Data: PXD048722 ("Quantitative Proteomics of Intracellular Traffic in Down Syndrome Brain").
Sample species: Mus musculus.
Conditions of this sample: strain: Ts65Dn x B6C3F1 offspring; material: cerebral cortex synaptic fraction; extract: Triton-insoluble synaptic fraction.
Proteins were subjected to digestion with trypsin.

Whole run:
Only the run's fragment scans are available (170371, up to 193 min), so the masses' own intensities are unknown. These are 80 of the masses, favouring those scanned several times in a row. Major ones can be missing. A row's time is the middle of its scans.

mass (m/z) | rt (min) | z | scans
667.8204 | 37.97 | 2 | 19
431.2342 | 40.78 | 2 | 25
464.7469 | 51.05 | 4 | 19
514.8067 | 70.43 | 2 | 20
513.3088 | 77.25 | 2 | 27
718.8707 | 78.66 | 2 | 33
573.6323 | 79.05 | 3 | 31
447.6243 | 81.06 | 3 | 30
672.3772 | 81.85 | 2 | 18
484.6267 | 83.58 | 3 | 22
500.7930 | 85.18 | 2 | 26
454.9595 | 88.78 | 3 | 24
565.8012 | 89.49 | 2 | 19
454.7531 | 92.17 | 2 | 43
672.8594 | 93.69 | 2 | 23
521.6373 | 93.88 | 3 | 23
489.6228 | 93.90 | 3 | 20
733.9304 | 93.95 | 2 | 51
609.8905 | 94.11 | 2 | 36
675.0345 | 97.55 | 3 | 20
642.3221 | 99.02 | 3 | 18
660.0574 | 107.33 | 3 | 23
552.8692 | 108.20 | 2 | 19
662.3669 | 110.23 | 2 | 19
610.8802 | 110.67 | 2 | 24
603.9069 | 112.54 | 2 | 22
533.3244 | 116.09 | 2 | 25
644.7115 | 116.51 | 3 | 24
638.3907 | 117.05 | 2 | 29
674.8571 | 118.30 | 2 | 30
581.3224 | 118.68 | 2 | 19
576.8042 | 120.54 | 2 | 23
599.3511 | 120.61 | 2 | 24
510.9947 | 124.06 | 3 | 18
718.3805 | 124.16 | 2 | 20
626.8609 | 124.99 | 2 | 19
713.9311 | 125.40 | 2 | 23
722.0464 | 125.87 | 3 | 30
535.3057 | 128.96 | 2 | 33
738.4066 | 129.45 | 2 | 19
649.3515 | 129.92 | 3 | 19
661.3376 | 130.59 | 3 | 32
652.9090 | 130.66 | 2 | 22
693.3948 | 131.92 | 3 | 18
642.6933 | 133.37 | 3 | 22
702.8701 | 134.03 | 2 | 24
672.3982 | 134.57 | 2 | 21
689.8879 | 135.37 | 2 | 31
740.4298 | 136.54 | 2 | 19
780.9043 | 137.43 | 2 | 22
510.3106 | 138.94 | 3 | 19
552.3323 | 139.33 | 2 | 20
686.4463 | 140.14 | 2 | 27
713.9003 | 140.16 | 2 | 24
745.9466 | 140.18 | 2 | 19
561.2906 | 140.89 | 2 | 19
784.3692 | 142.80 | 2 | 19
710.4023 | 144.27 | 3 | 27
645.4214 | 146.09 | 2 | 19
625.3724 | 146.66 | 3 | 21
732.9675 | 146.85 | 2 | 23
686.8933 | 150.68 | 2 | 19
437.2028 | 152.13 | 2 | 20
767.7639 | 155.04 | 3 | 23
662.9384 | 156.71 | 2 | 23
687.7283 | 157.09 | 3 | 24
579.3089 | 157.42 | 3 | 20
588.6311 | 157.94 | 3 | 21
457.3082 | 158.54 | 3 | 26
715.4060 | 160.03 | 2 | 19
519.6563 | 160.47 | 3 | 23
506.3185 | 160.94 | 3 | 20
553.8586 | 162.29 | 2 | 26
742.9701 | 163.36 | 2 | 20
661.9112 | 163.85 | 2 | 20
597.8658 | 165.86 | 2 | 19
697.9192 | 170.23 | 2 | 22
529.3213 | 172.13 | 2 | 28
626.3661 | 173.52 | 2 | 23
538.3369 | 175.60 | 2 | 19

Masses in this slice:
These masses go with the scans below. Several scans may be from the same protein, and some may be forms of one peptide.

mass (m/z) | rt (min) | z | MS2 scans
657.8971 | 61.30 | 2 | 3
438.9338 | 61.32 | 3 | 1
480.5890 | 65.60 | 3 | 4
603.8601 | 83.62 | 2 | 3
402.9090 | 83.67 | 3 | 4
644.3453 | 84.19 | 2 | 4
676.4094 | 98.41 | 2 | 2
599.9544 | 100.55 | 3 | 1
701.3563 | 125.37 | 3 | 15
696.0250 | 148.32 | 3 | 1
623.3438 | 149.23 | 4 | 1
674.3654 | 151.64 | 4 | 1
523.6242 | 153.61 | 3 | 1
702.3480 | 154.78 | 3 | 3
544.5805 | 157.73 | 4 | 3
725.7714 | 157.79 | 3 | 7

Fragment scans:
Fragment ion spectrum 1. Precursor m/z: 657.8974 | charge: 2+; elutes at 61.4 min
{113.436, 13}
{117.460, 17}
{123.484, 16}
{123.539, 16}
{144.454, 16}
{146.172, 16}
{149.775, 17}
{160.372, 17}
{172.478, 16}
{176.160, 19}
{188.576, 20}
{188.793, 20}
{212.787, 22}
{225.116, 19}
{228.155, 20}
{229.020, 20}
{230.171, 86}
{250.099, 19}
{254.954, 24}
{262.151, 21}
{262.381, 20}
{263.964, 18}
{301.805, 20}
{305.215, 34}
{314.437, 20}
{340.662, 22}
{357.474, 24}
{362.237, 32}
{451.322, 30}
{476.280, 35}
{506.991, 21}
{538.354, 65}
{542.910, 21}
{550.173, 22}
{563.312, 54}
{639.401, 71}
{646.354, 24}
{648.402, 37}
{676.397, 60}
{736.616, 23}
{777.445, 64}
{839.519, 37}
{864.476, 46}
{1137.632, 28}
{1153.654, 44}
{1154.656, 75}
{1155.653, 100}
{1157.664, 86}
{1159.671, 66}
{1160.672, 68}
Fragment ions: y(3) = 639.401; y(2) = 538.354; b(5) = 777.445; b(4) = 676.397; b(3) = 563.312; b(6) = 864.476; y(5) = 839.519; a(4) = 648.402; b(2) = 476.280; tag ion = 305.215; b(1) = 362.237; y(1) = 451.322
Candidate peptides:
#1 (+304.21)-GNSLTSK(+304.21), 99%

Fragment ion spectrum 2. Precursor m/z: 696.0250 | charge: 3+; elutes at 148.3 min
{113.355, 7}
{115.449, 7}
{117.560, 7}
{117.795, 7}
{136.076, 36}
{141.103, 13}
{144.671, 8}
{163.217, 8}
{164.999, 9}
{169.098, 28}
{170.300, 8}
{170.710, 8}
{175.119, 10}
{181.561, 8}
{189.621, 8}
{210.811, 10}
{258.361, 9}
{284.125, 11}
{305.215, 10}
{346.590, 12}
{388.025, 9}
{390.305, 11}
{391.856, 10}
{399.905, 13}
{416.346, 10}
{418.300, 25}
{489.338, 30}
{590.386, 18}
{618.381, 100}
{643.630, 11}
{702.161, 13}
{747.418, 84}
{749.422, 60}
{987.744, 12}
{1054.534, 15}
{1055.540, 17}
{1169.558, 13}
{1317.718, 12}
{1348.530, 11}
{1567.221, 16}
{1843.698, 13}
Fragment ions: b(3) = 618.381; y(7) = 747.418; b(4) = 749.422; Y immonium = 136.076; b(2) = 489.338; internal PA = 169.098; b(1) = 418.300; a(3) = 590.386; y(10) M+1 = 1055.540; y(10) = 1054.534; y(11) = 1169.558; internal PA-CO = 141.103; a(1) = 390.305; internal PAD = 284.125; y(1) = 175.119; tag ion = 305.215
Candidate peptides:
#1 (+304.21)-LAEMPADSGYPAYLGAR, 99%

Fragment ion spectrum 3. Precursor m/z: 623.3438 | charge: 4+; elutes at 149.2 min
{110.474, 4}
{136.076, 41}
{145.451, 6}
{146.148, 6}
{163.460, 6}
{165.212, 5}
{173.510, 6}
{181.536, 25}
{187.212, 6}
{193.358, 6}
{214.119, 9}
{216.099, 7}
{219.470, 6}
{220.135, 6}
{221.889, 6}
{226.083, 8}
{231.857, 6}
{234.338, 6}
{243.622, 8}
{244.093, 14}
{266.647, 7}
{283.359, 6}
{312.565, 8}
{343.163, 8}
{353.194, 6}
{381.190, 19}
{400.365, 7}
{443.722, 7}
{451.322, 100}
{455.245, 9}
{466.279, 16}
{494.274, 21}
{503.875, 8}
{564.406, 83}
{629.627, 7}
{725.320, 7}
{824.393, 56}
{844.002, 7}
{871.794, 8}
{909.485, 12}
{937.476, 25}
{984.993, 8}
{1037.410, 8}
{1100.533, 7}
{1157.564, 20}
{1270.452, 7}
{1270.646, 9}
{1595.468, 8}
Fragment ions: y(1) = 451.322; y(2) = 564.406; b(9) = 824.393; Y immonium = 136.076; b(10) = 937.476; b(5) = 494.274; b(12) = 1157.564; b(4) = 381.190; a(5) = 466.279; internal NE = 244.093; a(10) = 909.485; b(13) = 1270.646; internal VN = 214.119; internal VNE = 343.163; internal NE-H2O = 226.083; b(11) = 1100.533; internal TGG = 216.099; a(4) = 353.194
Candidate peptides:
#1 VGSHITGGDIYGIVNENSLIK(+304.21), 90%

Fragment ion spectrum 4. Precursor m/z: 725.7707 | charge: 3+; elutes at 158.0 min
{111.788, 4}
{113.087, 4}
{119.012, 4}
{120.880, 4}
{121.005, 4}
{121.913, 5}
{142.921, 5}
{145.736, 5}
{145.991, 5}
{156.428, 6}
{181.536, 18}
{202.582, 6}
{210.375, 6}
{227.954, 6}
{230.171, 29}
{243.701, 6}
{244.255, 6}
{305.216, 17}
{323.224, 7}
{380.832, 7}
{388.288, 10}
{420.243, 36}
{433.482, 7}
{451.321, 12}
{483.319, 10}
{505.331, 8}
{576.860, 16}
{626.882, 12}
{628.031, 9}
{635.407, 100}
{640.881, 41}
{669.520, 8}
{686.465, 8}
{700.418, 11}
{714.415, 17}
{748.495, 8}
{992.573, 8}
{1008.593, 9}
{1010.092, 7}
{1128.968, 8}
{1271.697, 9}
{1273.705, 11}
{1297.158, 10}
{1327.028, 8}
Fragment ions: y(3) = 635.407; b(5)²⁺ = 640.881; b(1) = 420.243; b(6)²⁺ = 714.415; tag ion = 305.216; y(1) = 451.321; b(3)²⁺ = 483.319; y(4) = 748.495; a(2) = 505.331
Candidate peptides:
#1 (+304.21)-DIK(+304.21)WEFIPSK(+304.21), 99%

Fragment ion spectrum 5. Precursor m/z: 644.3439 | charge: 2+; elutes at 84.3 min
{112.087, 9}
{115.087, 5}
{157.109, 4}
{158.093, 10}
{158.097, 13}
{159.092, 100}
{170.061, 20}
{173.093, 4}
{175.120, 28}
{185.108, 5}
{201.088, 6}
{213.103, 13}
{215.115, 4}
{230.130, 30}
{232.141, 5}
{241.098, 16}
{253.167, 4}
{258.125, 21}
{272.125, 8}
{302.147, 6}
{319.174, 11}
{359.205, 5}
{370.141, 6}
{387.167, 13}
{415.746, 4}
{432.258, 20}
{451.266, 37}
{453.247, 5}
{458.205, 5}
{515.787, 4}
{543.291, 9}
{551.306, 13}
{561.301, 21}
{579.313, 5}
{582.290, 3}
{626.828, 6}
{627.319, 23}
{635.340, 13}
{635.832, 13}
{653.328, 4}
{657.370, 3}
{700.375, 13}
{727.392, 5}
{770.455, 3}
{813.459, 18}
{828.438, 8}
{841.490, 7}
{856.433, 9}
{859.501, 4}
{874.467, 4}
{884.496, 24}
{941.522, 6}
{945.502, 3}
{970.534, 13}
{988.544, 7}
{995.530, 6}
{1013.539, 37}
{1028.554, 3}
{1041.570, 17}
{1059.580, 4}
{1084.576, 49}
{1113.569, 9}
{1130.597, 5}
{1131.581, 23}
Fragment ions: W immonium = 159.092; y(10)-NH3 = 1084.576; y(8)²⁺ = 451.266; y(9)-NH3 = 1013.539; a(2) = 230.130; y(1) = 175.120; y(8)-NH3 = 884.496; b(2) = 258.125; y(5) = 561.301; y(4) = 432.258; y(7)-NH3 = 813.459; y(10)²⁺ = 551.306; b(3) = 387.167; y(6)-NH3 = 700.375; parent-H2O²⁺ = 635.340; parent-NH3²⁺ = 635.832; y(3) = 319.174; y(1)-NH3 = 158.093; y(5)-H2O = 543.291; b(10) = 1113.569; R-NH3 immonium = 112.087; b(7) = 856.433; internal AEA = 272.125; a(7) = 828.438; internal AE = 201.088; y(3)-NH3 = 302.147; b(4) = 458.205; b(6) = 727.392; y(6)²⁺ = 359.205; y(2) = 232.141; y(9)²⁺ = 515.787; y(1)-H2O = 157.109; y(7)²⁺ = 415.746; y(2)-NH3 = 215.115; internal AE-CO = 173.093
Candidate peptides:
#1 WAEALREISGR, 99%

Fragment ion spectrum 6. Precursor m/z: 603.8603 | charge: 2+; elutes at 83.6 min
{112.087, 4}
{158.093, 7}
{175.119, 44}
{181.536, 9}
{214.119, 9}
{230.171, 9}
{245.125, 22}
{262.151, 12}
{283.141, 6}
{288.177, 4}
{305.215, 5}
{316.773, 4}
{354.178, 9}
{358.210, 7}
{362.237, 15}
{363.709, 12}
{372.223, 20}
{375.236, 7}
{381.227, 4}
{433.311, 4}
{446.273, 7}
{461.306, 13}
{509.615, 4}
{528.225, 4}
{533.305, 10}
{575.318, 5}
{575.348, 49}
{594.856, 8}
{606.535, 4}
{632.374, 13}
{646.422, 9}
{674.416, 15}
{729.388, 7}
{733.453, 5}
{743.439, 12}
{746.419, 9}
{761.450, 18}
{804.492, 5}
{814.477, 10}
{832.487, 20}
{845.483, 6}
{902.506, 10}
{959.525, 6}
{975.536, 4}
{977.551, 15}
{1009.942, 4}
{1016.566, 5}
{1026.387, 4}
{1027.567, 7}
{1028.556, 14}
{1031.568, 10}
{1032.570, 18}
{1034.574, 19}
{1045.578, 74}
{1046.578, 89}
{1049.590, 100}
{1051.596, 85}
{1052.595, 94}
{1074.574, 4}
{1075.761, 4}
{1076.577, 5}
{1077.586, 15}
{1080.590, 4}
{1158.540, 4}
Fragment ions: b(3) = 575.348; y(1) = 175.119; y(2)-NH3 = 245.125; b(6) = 832.487; b(5) = 761.450; b(4) = 674.416; b(1) = 362.237; b(2) = 461.306; y(6) = 632.374; b(5)-H2O = 743.439; y(2) = 262.151; y(5) = 533.305; b(6)-H2O = 814.477; y(7) = 746.419; a(4) = 646.422; parent-H2O²⁺ = 594.856; y(7)-NH3 = 729.388; y(3) = 375.236; y(4) = 446.273; y(1)-NH3 = 158.093; y(3)-NH3 = 358.210; y(8) = 845.483; tag ion = 305.215; a(5) = 733.453; a(6) = 804.492; a(2) = 433.311; R-NH3 immonium = 112.087
Candidate peptides:
#1 (+304.21)-GVNVSALSR, 99%

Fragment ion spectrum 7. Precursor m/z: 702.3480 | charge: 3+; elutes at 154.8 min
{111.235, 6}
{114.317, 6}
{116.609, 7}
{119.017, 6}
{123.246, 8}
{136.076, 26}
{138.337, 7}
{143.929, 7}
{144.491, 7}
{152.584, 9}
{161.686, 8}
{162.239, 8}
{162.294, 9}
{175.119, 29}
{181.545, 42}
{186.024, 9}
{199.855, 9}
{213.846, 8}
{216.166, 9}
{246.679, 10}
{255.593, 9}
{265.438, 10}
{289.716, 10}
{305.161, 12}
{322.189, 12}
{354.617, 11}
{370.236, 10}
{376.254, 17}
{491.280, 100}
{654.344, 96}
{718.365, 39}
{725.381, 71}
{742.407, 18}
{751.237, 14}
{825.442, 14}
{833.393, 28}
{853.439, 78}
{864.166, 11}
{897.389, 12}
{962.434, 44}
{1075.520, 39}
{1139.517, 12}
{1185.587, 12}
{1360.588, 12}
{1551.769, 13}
Fragment ions: b(2) = 491.280; b(3) = 654.344; b(5) = 853.439; b(4) = 725.381; y(8)-CH4SO = 962.434; y(9)-CH4SO = 1075.520; y(6)-CH4SO = 718.365; y(1) = 175.119; y(7)-CH4SO = 833.393; Y immonium = 136.076; b(1) = 376.254; a(5) = 825.442; y(2) = 322.189; y(9) = 1139.517; y(7) = 897.389; y(2)-NH3 = 305.161
Candidate peptides:
#1 (+304.21)-ADYAQLLEDM(+15.99)QNAFR, 99%

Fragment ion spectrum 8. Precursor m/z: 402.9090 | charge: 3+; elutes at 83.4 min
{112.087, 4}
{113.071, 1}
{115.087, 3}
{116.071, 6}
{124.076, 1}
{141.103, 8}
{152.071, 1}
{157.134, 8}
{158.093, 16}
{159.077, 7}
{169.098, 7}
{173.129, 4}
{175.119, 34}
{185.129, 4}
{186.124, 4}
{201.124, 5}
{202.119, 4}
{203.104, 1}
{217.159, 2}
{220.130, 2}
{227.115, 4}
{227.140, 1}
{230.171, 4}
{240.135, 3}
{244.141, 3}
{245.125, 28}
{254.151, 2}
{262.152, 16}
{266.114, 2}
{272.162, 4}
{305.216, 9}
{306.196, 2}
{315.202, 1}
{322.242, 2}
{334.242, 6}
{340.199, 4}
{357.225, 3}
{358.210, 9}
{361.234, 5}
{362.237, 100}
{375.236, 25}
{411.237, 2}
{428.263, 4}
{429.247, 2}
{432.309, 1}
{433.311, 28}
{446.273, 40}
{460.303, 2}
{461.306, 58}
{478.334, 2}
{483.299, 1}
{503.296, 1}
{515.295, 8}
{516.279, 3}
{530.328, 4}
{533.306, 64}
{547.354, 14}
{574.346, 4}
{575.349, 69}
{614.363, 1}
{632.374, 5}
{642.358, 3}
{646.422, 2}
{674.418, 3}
Same neutral mass as scan 6, at another charge and at about the same time. The peaks in common include scan 6's b(3), b(4), y(1), y(2), y(3), y(4), y(5) and y(6).
Fragment ions: b(1) = 362.237; b(3) = 575.349; y(5) = 533.306; b(2) = 461.306; y(4) = 446.273; y(1) = 175.119; y(2)-NH3 = 245.125; a(2) = 433.311; y(3) = 375.236; y(2) = 262.152; y(1)-NH3 = 158.093; a(3) = 547.354; y(3)-NH3 = 358.210; tag ion = 305.216; internal AL-CO = 157.134; y(5)-H2O = 515.295; internal SA = 159.077; a(1) = 334.242; y(6) = 632.374; internal LS = 201.124; internal SAL = 272.162; internal AL = 185.129; internal LS-CO = 173.129; R-NH3 immonium = 112.087; y(4)-H2O = 428.263; y(3)-H2O = 357.225; b(4) = 674.418; y(5)-NH3 = 516.279; y(2)-H2O = 244.141; a(4) = 646.422; internal SAL-H2O = 254.151; y(4)-NH3 = 429.247; y(6)-H2O = 614.363
Candidate peptides:
#1 (+304.21)-GVNVSALSR, 99%

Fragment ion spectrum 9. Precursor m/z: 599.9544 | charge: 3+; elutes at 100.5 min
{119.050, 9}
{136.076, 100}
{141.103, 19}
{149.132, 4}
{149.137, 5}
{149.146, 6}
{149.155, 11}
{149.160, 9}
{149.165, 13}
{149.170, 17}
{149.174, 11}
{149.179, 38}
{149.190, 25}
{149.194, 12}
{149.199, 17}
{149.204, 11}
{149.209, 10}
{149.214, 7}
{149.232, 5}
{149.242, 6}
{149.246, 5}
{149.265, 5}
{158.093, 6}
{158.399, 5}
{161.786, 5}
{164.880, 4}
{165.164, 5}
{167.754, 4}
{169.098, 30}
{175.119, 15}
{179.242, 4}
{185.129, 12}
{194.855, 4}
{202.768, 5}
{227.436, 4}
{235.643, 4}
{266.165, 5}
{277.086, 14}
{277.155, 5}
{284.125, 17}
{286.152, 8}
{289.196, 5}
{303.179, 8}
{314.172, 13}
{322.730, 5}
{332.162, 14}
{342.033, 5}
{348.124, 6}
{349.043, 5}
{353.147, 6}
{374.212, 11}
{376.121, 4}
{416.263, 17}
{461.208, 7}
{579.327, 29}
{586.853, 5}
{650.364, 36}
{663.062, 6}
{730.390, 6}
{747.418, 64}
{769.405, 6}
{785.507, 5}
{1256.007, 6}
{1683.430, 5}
Compared with scan 2, the neutral mass is about 288.21 Da lighter. Shared peaks include that scan's y(1) and y(7). Moved by the same mass: that scan's b(4) to 461.208.
Fragment ions: Y immonium = 136.076; y(7) = 747.418; y(6) = 650.364; internal PA = 169.098; y(5) = 579.327; internal PA-CO = 141.103; internal PAD = 284.125; y(4) = 416.263; y(1) = 175.119; internal YPA = 332.162; internal EM(+15.99) = 277.086; b(3) = 314.172; b(2) = 185.129; y(7)²⁺ = 374.212; y(3)-NH3 = 286.152; y(3) = 303.179; b(4) = 461.208; internal AEM(+15.99) = 348.124; y(7)-NH3 = 730.390; y(1)-NH3 = 158.093; internal YL = 277.155
Candidate peptides:
#1 LAEM(+15.99)PADSGYPAYLGAR, 99%

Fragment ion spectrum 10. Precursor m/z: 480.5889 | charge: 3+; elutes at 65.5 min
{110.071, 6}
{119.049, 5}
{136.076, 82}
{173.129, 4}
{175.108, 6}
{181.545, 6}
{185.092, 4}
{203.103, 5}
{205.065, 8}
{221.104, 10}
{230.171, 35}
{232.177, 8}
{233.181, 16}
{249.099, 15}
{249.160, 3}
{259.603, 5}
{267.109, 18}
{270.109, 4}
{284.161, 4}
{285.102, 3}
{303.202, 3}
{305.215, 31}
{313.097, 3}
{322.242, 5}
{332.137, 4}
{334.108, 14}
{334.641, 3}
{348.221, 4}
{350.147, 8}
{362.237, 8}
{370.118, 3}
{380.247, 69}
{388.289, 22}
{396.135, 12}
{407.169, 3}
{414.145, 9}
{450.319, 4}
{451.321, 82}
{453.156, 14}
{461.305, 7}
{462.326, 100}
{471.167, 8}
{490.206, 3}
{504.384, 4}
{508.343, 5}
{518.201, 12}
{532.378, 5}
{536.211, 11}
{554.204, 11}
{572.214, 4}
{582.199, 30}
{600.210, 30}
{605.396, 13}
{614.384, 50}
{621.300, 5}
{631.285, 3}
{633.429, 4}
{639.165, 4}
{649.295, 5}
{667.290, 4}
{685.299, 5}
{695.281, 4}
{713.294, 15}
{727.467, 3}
Fragment ions: y(1) = 451.321; Y immonium = 136.076; y(2) = 614.384; tag ion = 305.215; b(5) = 600.210; b(5)-H2O = 582.199; b(2) = 267.109; b(6) = 713.294; b(2)-H2O = 249.099; b(4)-H2O = 453.156; internal M(+15.99)GE = 334.108; b(3)-H2O = 396.135; b(5)-CH4SO = 536.211; b(3) = 414.145; b(4) = 471.167; b(3)-CH4SO = 350.147; internal M(+15.99)G = 205.065; H immonium = 110.071; b(6)-CH4SO = 649.295; a(6) = 685.299; a(5) = 572.214; b(6)-H2O = 695.281; internal HM(+15.99) = 285.102; b(4)-CH4SO = 407.169; y(3) = 727.467
Candidate peptides:
#1 EHM(+15.99)GEILYK(+304.21), 99%

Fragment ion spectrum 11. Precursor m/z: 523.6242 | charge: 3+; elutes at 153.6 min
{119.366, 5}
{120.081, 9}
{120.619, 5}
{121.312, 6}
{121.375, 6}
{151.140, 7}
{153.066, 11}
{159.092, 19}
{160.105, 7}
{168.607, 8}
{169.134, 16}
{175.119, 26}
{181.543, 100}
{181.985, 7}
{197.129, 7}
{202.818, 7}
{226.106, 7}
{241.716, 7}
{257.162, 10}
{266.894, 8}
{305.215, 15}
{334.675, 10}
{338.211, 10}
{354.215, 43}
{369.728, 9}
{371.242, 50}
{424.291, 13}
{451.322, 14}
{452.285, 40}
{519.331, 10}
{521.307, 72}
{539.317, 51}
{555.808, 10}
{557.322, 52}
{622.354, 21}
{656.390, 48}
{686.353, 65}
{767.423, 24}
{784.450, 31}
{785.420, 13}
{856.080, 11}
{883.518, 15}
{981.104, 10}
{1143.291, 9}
Fragment ions: b(2)-H2O = 521.307; b(3) = 686.353; y(4) = 557.322; b(2) = 539.317; y(3) = 371.242; y(5) = 656.390; y(3)-NH3 = 354.215; b(1) = 452.285; y(6) = 784.450; y(1) = 175.119; b(3)-CH4SO = 622.354; W immonium = 159.092; internal PV-CO = 169.134; y(7) = 883.518; tag ion = 305.215; a(1) = 424.291; b(4) = 785.420; y(2)-NH3 = 257.162; F immonium = 120.081; internal PV = 197.129
Candidate peptides:
#1 (+304.21)-FSM(+15.99)VQVWPVR, 99%

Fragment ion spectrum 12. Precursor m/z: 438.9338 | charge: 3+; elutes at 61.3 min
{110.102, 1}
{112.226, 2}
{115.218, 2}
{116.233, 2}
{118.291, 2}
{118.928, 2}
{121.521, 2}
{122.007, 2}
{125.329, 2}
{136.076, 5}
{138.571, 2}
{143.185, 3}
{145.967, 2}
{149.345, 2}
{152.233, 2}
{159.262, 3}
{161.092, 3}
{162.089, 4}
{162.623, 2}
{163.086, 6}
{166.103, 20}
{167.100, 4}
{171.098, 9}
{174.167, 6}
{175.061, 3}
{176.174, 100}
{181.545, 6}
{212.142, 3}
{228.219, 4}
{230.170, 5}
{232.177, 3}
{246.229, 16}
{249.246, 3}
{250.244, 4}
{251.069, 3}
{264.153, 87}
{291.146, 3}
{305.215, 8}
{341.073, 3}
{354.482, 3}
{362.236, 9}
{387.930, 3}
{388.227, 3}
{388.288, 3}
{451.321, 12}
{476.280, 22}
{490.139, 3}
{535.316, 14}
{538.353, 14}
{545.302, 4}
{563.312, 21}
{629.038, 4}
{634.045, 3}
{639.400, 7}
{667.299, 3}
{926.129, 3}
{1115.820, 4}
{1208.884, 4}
Same neutral mass as scan 1, in a different charge state and at about the same time. Recurring here: that scan's b(1), b(2), b(3), y(1), y(2) and y(3).
Fragment ions: b(2) = 476.280; b(3) = 563.312; a(3) = 535.316; y(2) = 538.353; y(1) = 451.321; b(1) = 362.236; tag ion = 305.215; y(3) = 639.400; b(3)-H2O = 545.302
Candidate peptides:
#1 (+304.21)-GNSLTSK(+304.21), 98%

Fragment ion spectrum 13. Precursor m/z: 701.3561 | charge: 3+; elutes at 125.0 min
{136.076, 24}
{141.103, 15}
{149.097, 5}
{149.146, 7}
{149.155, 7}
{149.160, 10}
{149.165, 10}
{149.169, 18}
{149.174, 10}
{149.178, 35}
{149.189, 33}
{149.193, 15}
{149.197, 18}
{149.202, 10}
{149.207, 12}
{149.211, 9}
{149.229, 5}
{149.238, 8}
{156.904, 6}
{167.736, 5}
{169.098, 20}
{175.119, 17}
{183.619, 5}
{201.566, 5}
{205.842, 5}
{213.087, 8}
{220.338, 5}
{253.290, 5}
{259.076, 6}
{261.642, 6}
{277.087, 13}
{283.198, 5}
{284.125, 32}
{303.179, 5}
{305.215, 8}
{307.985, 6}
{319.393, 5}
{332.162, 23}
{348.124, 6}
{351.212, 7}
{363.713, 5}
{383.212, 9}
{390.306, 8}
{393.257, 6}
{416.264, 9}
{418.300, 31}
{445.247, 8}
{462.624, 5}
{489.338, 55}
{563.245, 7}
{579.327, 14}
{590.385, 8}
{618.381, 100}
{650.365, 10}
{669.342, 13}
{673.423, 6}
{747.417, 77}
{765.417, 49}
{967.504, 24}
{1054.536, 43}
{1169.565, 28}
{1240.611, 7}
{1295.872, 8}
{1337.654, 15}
Relative to scan 9, the neutral mass is about 304.21 Da heavier. Shared peaks include scan 9's y(1), y(3), y(4), y(5), y(6) and y(7). Moved by the same mass: that scan's b(2) to 489.338, b(3) to 618.381, b(4) to 765.417.
Fragment ions: b(3) = 618.381; y(7) = 747.417; b(2) = 489.338; b(4) = 765.417; y(10) = 1054.536; internal PAD = 284.125; b(1) = 418.300; y(11) = 1169.565; Y immonium = 136.076; y(9) = 967.504; internal YPA = 332.162; internal PA = 169.098; y(1) = 175.119; internal PA-CO = 141.103; y(13) = 1337.654; y(5) = 579.327; internal EM(+15.99) = 277.087; y(6) = 650.365; y(4) = 416.264; a(3) = 590.385; a(1) = 390.306; tag ion = 305.215; internal PAYL = 445.247; y(12) = 1240.611; internal AEM(+15.99) = 348.124; internal EM(+15.99)-H2O = 259.076; y(3) = 303.179
Candidate peptides:
#1 (+304.21)-LAEM(+15.99)PADSGYPAYLGAR, 99%

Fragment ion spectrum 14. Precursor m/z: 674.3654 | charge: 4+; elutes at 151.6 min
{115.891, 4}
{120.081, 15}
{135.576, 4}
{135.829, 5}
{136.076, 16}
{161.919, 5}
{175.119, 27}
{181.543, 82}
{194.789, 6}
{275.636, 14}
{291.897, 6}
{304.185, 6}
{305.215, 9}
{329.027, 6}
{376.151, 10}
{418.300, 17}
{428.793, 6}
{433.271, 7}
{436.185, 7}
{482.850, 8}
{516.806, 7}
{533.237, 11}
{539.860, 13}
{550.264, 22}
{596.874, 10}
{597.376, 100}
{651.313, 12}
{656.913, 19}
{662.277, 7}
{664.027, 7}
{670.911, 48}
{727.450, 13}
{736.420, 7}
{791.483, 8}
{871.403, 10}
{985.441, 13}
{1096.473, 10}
Fragment ions: b(5)²⁺ = 597.376; b(6)²⁺ = 670.911; y(1) = 175.119; y(4) = 550.264; b(1) = 418.300; Y immonium = 136.076; F immonium = 120.081; y(4)²⁺ = 275.636; b(7)²⁺ = 727.450; b(4)²⁺ = 539.860; y(8) = 985.441; y(5) = 651.313; y(4)-NH3 = 533.237; y(7) = 871.403; internal PYD = 376.151; y(9)-NH3 = 1096.473; tag ion = 305.215; b(8)²⁺ = 791.483; y(3)-NH3 = 436.185
Candidate peptides:
#1 (+304.21)-LIK(+304.21)DDFLQQNGYTPYDR, 99%

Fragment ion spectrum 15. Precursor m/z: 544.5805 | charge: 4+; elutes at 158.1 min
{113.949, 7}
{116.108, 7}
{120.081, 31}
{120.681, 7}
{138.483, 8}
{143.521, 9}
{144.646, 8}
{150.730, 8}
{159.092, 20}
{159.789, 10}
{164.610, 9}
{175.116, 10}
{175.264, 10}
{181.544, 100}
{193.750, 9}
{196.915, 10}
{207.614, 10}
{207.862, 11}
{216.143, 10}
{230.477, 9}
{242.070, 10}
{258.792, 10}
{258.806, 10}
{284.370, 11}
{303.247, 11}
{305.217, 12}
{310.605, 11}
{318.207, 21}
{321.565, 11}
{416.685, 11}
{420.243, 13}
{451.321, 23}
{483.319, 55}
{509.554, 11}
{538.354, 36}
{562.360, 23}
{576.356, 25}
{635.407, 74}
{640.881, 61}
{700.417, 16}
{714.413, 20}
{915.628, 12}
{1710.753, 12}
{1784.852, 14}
The same neutral mass as scan 4, at another charge and at about the same time. Recurring here: scan 4's b(1), b(3)²⁺, b(5)²⁺, b(6)²⁺, y(1) and y(3).
Fragment ions: y(3) = 635.407; b(5)²⁺ = 640.881; b(3)²⁺ = 483.319; y(2) = 538.354; F immonium = 120.081; b(4)²⁺ = 576.356; y(1) = 451.321; y(3)²⁺ = 318.207; W immonium = 159.092; b(6)²⁺ = 714.413; b(1) = 420.243; tag ion = 305.217
Candidate peptides:
#1 (+304.21)-DIK(+304.21)WEFIPSK(+304.21), 99%

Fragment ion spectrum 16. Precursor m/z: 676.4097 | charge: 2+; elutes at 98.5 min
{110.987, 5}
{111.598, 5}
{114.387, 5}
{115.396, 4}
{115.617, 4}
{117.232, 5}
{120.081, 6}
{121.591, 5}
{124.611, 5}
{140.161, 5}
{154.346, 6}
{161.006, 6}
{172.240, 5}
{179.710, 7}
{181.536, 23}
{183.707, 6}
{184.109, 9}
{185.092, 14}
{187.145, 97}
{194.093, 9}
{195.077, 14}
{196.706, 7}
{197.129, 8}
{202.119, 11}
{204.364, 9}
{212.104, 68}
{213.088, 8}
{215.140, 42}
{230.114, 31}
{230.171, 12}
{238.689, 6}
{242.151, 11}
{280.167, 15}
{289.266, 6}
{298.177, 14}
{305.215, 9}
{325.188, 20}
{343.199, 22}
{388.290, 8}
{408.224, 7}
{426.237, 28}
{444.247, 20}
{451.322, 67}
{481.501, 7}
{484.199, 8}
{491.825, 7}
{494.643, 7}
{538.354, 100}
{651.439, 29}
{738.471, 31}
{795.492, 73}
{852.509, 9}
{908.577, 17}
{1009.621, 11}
Fragment ions: y(2) = 538.354; a(2) = 187.145; y(5) = 795.492; internal QT-H2O = 212.104; y(1) = 451.322; b(2) = 215.140; y(4) = 738.471; internal QT = 230.114; y(3) = 651.439; b(4)-H2O = 426.237; b(3) = 343.199; b(3)-H2O = 325.188; b(4) = 444.247; y(6) = 908.577; internal QT-CO = 202.119; internal IQ = 242.151; y(7) = 1009.621; tag ion = 305.215; b(2)-H2O = 197.129
Candidate peptides:
#1 TIQTLGSLSK(+304.21), 99%

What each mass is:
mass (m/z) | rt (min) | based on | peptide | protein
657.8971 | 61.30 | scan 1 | (+304.21)-GNSLTSK(+304.21) | Rasa3
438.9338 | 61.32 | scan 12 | (+304.21)-GNSLTSK(+304.21) | Rasa3
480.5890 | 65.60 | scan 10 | EHM(+15.99)GEILYK(+304.21) | Atp6v1a
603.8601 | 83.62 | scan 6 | (+304.21)-GVNVSALSR | Atp6v1a
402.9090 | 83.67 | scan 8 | (+304.21)-GVNVSALSR | Atp6v1a
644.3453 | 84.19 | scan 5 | WAEALREISGR | Atp6v1a
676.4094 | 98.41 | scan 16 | TIQTLGSLSK(+304.21) | Rasa3
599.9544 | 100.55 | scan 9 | LAEM(+15.99)PADSGYPAYLGAR | Atp6v1a
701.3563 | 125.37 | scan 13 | (+304.21)-LAEM(+15.99)PADSGYPAYLGAR | Atp6v1a
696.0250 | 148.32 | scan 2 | (+304.21)-LAEMPADSGYPAYLGAR | Atp6v1a
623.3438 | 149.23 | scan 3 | VGSHITGGDIYGIVNENSLIK(+304.21) | Atp6v1a
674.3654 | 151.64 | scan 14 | (+304.21)-LIK(+304.21)DDFLQQNGYTPYDR | Atp6v1a
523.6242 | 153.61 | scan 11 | (+304.21)-FSM(+15.99)VQVWPVR | Atp6v1a
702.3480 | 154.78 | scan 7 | (+304.21)-ADYAQLLEDM(+15.99)QNAFR | Atp6v1a
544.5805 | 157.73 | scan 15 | (+304.21)-DIK(+304.21)WEFIPSK(+304.21) | Atp6v1a
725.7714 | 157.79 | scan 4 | (+304.21)-DIK(+304.21)WEFIPSK(+304.21) | Atp6v1a

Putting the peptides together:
- Scans 1, 12 and 16: 2 peptides of Ras GTPase-activating protein 3 (Rasa3, Q60790). These scans cover residues 372-378 and 518-527 of its 834 residues.
- Scans 2, 3, 4, 5, 6, 7, 8, 9, 10, 11, 13, 14 and 15: 9 peptides of V-type proton ATPase catalytic subunit A (Atp6v1a, P50516). These scans cover residues 121-139, 143-163, 203-212, 354-381, 514-530, 572-580 and 599-613 of its 617 residues.